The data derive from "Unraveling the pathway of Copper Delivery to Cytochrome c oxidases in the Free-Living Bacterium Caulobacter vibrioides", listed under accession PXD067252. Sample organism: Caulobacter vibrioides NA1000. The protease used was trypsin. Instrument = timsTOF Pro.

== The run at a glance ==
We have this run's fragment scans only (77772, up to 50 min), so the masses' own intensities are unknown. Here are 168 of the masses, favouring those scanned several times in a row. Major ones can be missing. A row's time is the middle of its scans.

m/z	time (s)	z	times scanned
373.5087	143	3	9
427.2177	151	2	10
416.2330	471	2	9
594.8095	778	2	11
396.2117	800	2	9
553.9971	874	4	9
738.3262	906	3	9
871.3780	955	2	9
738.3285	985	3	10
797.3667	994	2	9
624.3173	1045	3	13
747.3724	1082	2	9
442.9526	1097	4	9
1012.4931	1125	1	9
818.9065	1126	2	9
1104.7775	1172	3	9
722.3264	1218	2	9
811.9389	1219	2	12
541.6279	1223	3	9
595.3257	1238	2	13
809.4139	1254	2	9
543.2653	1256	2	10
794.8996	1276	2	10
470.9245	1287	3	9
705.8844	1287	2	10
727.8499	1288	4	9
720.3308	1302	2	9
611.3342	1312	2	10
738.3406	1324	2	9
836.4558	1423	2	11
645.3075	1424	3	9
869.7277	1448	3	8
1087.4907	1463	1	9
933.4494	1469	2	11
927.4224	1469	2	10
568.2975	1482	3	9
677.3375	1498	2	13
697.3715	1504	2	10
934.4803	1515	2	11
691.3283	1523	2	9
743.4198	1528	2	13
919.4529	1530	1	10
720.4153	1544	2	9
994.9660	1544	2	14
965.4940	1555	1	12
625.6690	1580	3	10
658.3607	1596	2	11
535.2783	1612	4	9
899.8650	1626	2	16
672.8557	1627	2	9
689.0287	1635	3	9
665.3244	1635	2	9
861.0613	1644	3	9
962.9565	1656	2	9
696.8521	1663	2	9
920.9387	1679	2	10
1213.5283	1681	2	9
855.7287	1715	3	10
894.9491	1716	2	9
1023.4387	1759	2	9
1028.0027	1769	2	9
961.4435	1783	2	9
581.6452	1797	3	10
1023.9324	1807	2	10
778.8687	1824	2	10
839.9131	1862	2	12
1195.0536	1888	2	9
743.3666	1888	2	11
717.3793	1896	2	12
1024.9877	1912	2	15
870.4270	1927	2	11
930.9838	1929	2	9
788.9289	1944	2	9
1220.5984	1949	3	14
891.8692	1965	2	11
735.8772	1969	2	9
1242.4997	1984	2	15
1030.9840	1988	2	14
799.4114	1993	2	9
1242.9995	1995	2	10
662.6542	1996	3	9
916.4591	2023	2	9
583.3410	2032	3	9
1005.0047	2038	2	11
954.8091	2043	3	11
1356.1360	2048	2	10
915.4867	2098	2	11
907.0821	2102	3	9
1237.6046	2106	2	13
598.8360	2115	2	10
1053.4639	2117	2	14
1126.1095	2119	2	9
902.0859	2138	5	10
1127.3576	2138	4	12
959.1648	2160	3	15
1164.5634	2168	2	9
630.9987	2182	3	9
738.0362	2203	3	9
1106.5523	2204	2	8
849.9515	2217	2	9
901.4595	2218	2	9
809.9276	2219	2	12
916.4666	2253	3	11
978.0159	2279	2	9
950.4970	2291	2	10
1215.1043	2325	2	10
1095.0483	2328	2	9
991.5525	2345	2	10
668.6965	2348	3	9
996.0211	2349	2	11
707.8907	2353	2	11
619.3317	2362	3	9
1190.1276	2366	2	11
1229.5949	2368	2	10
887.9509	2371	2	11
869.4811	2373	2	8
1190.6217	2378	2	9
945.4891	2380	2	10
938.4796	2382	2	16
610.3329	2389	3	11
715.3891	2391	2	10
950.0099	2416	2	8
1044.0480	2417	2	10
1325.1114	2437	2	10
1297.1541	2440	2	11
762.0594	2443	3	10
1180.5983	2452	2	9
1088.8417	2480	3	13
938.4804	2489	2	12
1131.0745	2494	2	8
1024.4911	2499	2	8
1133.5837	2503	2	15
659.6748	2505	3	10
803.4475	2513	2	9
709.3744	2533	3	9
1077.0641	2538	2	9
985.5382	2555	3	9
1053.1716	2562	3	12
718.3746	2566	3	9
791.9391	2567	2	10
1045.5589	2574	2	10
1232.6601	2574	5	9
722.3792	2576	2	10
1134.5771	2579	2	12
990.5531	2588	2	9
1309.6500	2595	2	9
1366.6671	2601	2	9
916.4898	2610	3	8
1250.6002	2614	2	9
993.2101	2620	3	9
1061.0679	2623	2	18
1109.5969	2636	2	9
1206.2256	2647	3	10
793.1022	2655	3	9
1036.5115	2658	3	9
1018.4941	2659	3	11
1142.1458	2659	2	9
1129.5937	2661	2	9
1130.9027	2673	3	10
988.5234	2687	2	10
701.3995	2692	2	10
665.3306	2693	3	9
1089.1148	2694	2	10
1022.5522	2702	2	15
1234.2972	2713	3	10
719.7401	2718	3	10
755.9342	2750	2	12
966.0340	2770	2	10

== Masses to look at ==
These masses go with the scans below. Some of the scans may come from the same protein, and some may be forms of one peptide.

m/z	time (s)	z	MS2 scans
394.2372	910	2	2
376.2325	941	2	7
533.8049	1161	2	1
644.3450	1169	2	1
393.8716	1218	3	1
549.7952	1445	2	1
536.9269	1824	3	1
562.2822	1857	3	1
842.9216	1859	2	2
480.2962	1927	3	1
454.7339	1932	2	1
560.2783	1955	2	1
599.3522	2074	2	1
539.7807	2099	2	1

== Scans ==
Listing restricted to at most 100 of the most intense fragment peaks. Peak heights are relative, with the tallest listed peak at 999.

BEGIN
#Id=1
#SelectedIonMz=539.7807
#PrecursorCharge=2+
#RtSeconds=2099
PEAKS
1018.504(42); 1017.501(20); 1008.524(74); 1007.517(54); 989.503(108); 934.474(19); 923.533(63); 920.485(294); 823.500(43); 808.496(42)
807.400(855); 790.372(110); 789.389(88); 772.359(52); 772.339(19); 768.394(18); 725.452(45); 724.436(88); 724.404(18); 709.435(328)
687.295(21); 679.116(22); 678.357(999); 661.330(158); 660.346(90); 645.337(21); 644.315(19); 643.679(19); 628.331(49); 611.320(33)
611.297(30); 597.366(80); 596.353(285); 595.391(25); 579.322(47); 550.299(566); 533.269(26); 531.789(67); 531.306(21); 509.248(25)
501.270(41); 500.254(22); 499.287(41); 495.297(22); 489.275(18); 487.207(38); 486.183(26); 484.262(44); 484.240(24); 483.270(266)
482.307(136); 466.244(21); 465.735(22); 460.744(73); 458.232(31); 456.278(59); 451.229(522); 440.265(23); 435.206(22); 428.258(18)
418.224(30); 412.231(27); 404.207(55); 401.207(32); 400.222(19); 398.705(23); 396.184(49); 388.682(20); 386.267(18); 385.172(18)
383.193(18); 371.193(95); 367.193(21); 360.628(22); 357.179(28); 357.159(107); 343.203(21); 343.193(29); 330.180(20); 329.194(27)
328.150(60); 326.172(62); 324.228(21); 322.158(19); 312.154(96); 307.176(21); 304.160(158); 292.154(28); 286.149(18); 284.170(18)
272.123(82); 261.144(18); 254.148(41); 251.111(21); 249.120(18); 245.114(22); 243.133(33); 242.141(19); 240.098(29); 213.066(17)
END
Sequences that fit:
1) ASLEQVFER [confident]
Matched peaks: {"int LE": 243.133, "b3-H2O": 254.148, "y2-H2O": 286.149, "y2": 304.160, "int EQV": 357.179, "int LEQ": 371.193, "b4-H2O": 383.193, "b4": 401.207, "y6²⁺": 404.207, "y3": 451.229, "y7²⁺": 460.744, "y4-NH3": 533.269, "y4": 550.299, "b6-NH3": 611.297, "b6": 628.331, "y5-H2O": 660.346, "y5-NH3": 661.330, "y5": 678.357, "y6-H2O": 789.389, "y6-NH3": 790.372, "y6": 807.400, "y7": 920.485, "y8-H2O": 989.503, "y8": 1007.517}

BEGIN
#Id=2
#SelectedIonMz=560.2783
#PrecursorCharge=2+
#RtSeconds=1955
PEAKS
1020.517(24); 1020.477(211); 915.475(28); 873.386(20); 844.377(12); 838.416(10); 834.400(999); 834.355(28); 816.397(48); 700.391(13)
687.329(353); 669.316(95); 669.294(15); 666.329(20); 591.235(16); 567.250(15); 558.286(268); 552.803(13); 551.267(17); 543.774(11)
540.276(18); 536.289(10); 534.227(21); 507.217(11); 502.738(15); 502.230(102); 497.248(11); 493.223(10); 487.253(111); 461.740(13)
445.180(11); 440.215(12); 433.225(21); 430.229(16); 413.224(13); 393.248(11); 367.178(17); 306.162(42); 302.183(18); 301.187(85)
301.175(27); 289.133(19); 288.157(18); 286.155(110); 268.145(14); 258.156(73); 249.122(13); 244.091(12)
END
Sequences that fit:
1) VWFEAGEGPK [confident]
Matched peaks: {"int GEG": 244.091, "a2": 258.156, "b2-H2O": 268.145, "b2": 286.155, "y3": 301.187, "y4": 430.229, "b3": 433.225, "y5": 487.253, "y9-NH3²⁺": 502.230, "y6-H2O": 540.276, "precursor-H2O²⁺": 551.267, "y6": 558.286, "y7-H2O": 669.316, "y7": 687.329, "y8-H2O": 816.397, "y8": 834.400, "y9": 1020.477}

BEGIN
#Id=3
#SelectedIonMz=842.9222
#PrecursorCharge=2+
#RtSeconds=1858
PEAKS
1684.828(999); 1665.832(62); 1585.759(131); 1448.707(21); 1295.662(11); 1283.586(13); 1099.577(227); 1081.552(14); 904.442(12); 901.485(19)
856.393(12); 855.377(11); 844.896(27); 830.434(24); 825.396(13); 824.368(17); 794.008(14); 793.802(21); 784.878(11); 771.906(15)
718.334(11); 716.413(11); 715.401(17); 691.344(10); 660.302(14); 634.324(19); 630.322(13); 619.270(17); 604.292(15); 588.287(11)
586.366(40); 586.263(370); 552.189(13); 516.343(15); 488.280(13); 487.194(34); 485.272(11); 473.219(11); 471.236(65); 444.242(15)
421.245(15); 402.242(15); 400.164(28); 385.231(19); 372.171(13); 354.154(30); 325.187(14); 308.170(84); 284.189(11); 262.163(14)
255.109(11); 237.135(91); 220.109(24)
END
Sequences that fit:
1) VHAYDPTADEALLNR [confident]
Matched peaks: {"b2": 237.135, "b3": 308.170, "y3": 402.242, "b4": 471.236, "int HAYD": 487.194, "b5": 586.263, "y5": 586.366, "y6": 715.401, "y14-NH3²⁺": 784.878, "y7": 830.434, "y8": 901.485, "y10-H2O": 1081.552, "y10": 1099.577, "b12": 1283.586, "y13": 1448.707, "y14": 1585.759, "precursor": 1684.828}

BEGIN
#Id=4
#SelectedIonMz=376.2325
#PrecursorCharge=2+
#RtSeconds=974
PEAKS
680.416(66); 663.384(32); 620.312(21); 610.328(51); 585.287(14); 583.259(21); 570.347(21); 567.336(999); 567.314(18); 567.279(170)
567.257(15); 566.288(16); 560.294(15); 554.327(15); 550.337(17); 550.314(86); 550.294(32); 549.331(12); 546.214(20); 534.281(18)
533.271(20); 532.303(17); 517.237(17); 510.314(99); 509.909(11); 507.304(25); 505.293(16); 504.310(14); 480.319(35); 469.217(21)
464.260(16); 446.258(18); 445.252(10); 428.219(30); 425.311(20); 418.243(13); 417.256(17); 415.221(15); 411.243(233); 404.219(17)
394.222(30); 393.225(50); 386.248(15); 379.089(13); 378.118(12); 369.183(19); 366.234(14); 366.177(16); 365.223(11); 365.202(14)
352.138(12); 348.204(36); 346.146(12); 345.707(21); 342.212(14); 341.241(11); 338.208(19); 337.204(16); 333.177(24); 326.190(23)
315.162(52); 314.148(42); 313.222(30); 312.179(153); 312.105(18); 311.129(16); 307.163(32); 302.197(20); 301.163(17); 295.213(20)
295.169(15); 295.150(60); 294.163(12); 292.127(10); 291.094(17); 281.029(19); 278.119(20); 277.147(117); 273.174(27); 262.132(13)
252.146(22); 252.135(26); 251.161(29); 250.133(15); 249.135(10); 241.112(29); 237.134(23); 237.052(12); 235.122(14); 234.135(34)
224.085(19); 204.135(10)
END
Sequences that fit:
1) ALGVVHR [confident]
Matched peaks: {"int VH": 237.134, "y2-NH3": 295.150, "y2": 312.179, "int GVVH": 393.225, "y3-NH3": 394.222, "y3": 411.243, "y4": 510.314, "y5-NH3": 550.314, "y5": 567.336, "y6-NH3": 663.384, "y6": 680.416}

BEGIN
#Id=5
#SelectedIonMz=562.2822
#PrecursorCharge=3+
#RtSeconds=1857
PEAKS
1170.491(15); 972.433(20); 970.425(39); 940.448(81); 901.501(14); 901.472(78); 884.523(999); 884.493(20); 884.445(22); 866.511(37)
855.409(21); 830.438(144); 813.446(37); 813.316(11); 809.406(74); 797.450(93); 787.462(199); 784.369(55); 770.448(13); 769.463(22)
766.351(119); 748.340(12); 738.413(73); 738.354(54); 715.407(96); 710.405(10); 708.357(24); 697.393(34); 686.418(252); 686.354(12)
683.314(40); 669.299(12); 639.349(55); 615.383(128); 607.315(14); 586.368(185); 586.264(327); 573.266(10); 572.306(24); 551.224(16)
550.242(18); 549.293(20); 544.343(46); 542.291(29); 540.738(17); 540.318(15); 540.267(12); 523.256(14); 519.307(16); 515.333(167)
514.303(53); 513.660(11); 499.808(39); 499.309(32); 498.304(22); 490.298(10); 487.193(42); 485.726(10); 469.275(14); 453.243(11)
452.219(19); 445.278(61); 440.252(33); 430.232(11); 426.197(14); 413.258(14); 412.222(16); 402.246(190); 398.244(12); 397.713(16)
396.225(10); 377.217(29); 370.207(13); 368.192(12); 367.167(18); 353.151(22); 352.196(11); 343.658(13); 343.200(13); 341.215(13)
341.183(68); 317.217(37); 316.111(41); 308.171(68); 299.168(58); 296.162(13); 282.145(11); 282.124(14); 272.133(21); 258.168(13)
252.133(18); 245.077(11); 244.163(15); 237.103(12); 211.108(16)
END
The same neutral mass as scan 3, at another charge and at about the same time. Recurring here: that scan's b3, b5, y3, y5, y6, y7 and y8.
Sequences that fit:
1) VHAYDPTADEALLNR [confident]
Matched peaks: {"y4²⁺": 258.168, "y2-NH3": 272.133, "b3": 308.171, "y3": 402.246, "int HAYD": 487.193, "y4-NH3": 498.304, "y4": 515.333, "b10²⁺": 550.242, "b5": 586.264, "y5": 586.368, "b6": 683.314, "y6-H2O": 697.393, "y6": 715.407, "b7-H2O": 766.351, "b7": 784.369, "y7": 830.438, "b8": 855.409, "y8-NH3": 884.445, "y8": 901.472, "b9": 970.425, "b11": 1170.491}

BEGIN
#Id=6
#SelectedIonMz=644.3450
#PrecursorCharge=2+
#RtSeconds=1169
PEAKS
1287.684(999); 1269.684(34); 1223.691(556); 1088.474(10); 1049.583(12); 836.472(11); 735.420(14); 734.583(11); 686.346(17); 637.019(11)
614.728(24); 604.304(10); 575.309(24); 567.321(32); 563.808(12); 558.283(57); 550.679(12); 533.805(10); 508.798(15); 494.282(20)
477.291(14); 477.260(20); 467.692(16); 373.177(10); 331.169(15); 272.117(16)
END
Sequences that fit:
1) AAEVTLQPM(+15.99)RR [tentative]
Matched peaks: {"y4-NH3": 558.283, "b6-H2O": 567.321, "y4": 575.309, "y5-NH3": 686.346, "precursor": 1287.684}

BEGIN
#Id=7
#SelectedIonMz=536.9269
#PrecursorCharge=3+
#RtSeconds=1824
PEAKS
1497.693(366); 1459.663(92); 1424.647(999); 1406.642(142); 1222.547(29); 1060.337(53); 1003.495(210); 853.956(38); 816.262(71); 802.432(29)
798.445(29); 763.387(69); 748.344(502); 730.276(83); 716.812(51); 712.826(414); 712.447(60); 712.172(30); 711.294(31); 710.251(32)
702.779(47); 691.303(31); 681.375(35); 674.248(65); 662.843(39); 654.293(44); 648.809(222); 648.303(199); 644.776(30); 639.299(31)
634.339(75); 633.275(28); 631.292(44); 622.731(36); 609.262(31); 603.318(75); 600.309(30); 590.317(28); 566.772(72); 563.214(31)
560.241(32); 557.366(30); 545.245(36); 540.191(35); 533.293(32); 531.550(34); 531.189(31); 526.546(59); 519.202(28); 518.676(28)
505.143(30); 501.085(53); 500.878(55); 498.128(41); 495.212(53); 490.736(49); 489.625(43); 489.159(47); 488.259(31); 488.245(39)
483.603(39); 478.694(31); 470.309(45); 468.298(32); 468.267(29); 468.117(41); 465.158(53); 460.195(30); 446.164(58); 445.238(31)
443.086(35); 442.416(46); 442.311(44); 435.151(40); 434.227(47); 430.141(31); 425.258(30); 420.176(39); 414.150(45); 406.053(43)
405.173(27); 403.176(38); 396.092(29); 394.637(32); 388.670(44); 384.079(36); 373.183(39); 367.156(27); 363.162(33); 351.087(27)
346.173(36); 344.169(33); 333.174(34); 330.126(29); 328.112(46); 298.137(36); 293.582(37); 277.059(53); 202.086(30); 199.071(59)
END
Sequences that fit:
1) LAEYEDREELWR [confident]
Matched peaks: {"y2-NH3": 344.169, "b8-NH3²⁺": 495.212, "y8²⁺": 566.772, "y4": 603.318, "y9-H2O²⁺": 639.299, "y9²⁺": 648.303, "y9²⁺ M+1": 648.809, "y10²⁺": 712.826, "y11²⁺": 748.344, "y7": 1003.495, "y10-H2O": 1406.642, "y10": 1424.647}

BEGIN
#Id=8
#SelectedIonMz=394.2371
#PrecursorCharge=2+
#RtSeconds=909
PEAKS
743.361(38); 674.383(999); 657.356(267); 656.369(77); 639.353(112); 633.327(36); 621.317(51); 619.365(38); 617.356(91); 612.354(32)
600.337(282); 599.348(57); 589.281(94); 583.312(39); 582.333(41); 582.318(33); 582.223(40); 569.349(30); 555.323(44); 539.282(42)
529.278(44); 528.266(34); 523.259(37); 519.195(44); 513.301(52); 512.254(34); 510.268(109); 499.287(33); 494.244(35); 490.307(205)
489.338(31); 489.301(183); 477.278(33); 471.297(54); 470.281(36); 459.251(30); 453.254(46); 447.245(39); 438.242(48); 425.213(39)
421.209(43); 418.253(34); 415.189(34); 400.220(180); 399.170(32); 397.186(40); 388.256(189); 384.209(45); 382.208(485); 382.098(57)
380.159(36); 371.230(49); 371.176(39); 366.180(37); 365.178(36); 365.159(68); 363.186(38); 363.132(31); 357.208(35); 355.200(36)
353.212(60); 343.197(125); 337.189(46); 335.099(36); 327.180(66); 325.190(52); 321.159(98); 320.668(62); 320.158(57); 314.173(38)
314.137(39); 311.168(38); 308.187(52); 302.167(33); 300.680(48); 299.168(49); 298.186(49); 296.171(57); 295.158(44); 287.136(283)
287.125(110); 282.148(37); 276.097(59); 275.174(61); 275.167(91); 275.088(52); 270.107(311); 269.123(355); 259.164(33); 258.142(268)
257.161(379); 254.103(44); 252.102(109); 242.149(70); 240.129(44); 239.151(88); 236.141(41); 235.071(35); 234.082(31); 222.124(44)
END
Sequences that fit:
1) LGQTIQK [confident]
Matched peaks: {"y2-H2O": 257.161, "y2-NH3": 258.142, "int GQT-H2O": 269.123, "y2": 275.174, "b3-NH3": 282.148, "int GQT": 287.136, "b3": 299.168, "int QTI": 343.197, "y3-NH3": 371.230, "b4-H2O": 382.208, "y3": 388.256, "b4": 400.220, "y4-H2O": 471.297, "y4": 489.301, "b5": 513.301, "y5-H2O": 599.348, "y5-NH3": 600.337, "y5": 617.356, "y6-H2O": 656.369, "y6-NH3": 657.356, "y6": 674.383}

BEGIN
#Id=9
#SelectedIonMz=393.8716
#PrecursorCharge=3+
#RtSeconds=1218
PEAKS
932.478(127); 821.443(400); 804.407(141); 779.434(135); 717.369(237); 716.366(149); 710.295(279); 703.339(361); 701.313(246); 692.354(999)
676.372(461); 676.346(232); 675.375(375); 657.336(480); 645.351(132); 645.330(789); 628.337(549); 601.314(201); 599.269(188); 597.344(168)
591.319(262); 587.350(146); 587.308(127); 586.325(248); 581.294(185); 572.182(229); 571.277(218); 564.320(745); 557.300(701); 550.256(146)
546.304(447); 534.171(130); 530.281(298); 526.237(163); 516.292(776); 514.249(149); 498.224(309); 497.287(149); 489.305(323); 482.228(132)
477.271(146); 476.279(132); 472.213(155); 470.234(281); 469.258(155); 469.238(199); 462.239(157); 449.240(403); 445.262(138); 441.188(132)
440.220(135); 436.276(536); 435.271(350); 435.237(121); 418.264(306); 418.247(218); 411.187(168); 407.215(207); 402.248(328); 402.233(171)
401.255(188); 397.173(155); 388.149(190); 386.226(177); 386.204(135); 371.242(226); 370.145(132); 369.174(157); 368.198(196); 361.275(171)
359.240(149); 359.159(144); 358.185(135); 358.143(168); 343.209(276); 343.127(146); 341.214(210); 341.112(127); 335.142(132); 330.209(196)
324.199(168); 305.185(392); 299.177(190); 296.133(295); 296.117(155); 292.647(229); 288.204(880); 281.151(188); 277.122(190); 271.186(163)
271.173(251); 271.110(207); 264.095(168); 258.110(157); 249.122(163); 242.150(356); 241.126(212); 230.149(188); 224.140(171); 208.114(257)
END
Sequences that fit:
1) QTEKEEFLR [fairly confident]
Matched peaks: {"y2-NH3": 271.173, "y2": 288.204, "b3": 359.159, "y3-NH3": 418.247, "y3": 435.271, "b4-H2O": 469.238, "y4-H2O": 546.304, "y4": 564.320, "b5-NH3": 599.269, "y6": 821.443, "y7-H2O": 932.478}

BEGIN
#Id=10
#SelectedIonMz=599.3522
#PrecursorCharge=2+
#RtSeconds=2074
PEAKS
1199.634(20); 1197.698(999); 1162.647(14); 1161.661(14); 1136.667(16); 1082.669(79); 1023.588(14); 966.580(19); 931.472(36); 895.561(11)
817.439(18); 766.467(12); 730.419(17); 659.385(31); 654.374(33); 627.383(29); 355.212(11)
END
Sequences that fit:
1) DVSLRPILER [fairly confident]
Matched peaks: {"y5": 627.383, "y6-NH3": 766.467, "y8-NH3": 966.580, "b9": 1023.588, "y9": 1082.669, "precursor": 1197.698}

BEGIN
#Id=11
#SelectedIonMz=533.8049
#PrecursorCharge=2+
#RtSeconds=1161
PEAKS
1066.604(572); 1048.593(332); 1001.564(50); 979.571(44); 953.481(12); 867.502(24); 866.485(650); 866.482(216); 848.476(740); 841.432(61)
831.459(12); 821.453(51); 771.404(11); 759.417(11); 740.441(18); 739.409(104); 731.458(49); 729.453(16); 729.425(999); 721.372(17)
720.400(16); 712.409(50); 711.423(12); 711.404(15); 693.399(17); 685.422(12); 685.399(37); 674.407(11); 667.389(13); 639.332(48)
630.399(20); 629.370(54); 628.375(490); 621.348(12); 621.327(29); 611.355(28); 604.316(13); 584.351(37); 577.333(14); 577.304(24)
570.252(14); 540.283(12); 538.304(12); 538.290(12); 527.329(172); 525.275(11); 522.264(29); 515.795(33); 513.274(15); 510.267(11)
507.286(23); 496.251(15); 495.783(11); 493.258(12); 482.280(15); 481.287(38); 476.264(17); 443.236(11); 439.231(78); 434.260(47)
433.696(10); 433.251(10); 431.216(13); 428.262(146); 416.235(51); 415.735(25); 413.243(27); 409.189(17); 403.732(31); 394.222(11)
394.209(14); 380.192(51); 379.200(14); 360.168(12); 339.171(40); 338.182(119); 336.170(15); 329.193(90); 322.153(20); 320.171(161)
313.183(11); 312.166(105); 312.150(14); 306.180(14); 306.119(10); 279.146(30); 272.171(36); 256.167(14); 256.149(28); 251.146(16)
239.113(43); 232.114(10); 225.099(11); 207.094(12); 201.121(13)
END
Sequences that fit:
1) SLHTTVVGPR [confident]
Matched peaks: {"b2": 201.121, "int HT": 239.113, "int VVG": 256.167, "y2": 272.171, "y6-NH3²⁺": 306.180, "y3-NH3": 312.166, "y3": 329.193, "b3": 338.182, "y4": 428.262, "b4": 439.231, "y9-H2O²⁺": 481.287, "b5-H2O": 522.264, "y5": 527.329, "b5": 540.283, "y6-NH3": 611.355, "b6-H2O": 621.327, "y6": 628.375, "y7-H2O": 711.423, "b7-H2O": 720.400, "y7": 729.425, "y8-H2O": 848.476, "y8": 866.485, "y9": 979.571, "precursor": 1066.604}

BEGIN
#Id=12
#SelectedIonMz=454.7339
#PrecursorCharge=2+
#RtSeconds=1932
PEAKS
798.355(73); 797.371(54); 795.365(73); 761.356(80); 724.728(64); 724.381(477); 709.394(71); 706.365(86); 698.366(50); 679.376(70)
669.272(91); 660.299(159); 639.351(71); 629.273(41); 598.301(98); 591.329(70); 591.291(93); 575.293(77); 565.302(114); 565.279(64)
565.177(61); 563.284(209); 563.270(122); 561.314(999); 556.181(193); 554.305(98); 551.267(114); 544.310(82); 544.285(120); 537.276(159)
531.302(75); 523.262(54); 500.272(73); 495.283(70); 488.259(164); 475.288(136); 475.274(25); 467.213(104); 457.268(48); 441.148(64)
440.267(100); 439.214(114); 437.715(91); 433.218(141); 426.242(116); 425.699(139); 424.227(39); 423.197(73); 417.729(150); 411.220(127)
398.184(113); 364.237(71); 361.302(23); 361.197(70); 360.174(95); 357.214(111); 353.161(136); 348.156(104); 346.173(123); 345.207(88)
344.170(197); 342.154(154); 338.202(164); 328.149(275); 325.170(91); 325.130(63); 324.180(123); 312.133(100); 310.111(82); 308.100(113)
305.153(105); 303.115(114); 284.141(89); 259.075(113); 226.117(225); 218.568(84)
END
Sequences that fit:
1) SPYSIWR [fairly confident]
Matched peaks: {"y2-NH3": 344.170, "b3": 348.156, "y2": 361.197, "y6²⁺": 411.220, "y4-NH3": 544.285, "y4": 561.314, "y5-H2O": 706.365, "y5": 724.381}

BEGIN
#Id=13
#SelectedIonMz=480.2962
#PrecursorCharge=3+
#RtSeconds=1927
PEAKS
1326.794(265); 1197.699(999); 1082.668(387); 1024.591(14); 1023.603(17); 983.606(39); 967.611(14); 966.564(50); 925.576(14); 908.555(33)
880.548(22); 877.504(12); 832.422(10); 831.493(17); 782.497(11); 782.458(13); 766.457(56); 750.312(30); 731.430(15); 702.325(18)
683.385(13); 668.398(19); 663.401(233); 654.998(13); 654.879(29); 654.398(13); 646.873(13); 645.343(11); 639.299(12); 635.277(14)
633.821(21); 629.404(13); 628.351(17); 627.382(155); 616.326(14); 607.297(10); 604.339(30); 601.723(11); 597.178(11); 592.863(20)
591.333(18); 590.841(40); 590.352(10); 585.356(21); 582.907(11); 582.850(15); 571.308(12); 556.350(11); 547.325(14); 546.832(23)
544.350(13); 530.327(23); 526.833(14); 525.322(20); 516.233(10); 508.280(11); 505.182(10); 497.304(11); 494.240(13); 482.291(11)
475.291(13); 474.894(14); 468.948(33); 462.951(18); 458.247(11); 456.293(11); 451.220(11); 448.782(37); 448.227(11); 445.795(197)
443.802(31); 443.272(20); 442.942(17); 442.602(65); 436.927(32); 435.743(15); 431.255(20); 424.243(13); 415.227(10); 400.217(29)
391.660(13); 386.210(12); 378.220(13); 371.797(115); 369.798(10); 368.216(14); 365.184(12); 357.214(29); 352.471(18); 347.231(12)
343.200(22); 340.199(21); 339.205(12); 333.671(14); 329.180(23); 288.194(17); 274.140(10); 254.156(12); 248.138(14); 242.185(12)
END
Sequences that fit:
1) LKDVSLRPILER [confident]
Matched peaks: {"b2": 242.185, "b3-H2O": 339.205, "int KDV": 343.200, "b3": 357.214, "y3-NH3": 400.217, "y11³⁺": 442.602, "y7²⁺": 448.782, "int VSLR": 456.293, "y4": 530.327, "y10-H2O²⁺": 590.352, "y10-NH3²⁺": 590.841, "y5": 627.382, "y11-H2O²⁺": 654.398, "y11-NH3²⁺": 654.879, "y11²⁺": 663.401, "y6-NH3": 766.457, "y8-NH3": 966.564, "y8": 983.606, "y9": 1082.668, "y10": 1197.699}

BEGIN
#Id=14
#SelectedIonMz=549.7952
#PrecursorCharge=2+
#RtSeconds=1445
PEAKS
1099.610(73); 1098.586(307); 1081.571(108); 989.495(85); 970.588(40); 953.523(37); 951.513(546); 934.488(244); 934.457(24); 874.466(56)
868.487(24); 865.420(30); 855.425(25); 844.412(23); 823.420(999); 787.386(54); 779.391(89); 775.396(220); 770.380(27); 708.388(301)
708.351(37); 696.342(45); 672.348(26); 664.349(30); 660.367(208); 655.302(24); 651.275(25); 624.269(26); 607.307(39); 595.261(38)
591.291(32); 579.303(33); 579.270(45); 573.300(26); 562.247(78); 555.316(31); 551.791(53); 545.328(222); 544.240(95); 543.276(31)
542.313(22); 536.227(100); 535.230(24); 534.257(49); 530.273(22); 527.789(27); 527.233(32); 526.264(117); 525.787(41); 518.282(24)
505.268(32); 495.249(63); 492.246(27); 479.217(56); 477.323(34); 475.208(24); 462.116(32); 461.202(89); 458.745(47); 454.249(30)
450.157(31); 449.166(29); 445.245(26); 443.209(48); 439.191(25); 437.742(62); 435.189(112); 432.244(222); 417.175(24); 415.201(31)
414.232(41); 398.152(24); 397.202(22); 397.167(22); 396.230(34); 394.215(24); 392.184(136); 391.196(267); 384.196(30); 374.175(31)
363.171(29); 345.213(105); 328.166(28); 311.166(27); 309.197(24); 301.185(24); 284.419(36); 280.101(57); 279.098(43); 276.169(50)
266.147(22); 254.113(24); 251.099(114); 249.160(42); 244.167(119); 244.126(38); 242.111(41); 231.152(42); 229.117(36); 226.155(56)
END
Sequences that fit:
1) FKDYISTPK [confident]
Matched peaks: {"y2-H2O": 226.155, "y2": 244.167, "b2": 276.169, "int DY": 279.098, "y3": 345.213, "b3-NH3": 374.175, "b3": 391.196, "int DYI": 392.184, "y4-H2O": 414.232, "y4": 432.244, "y5": 545.328, "y6": 708.388, "y7": 823.420, "b7": 855.425, "b8-H2O": 934.457, "y8-NH3": 934.488, "y8": 951.513, "precursor": 1098.586}

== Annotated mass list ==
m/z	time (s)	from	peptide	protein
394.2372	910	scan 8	LGQTIQK	hemE
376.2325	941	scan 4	ALGVVHR	spoT
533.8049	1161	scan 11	SLHTTVVGPR	spoT
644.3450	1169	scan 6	AAEVTLQPM(+15.99)RR (uncertain)	hemE, if the peptide is right
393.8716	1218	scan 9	QTEKEEFLR	spoT
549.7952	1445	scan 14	FKDYISTPK	spoT
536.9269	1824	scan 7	LAEYEDREELWR	spoT
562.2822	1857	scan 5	VHAYDPTADEALLNR	spoT
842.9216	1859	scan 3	VHAYDPTADEALLNR	spoT
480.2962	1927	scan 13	LKDVSLRPILER	spoT
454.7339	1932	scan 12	SPYSIWR	spoT
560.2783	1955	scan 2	VWFEAGEGPK	hemE
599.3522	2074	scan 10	DVSLRPILER	spoT
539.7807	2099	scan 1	ASLEQVFER	spoT

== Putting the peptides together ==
- Scans 1, 3, 4, 5, 7, 9, 10, 11, 12, 13 and 14: 10 peptides of GTP pyrophosphokinase rsh (spoT, A0A0H3C9W6). These scans cover residues 30-44, 259-265, 296-302, 311-319, 325-334, 502-510, 514-522, 527-538 and 640-651 of its 742 residues.
- Scans 2 and 8: 2 peptides of Uroporphyrinogen decarboxylase (hemE, B8GW41). These scans cover residues 94-103 and 278-284 of its 351 residues. Scan 6 may belong here too.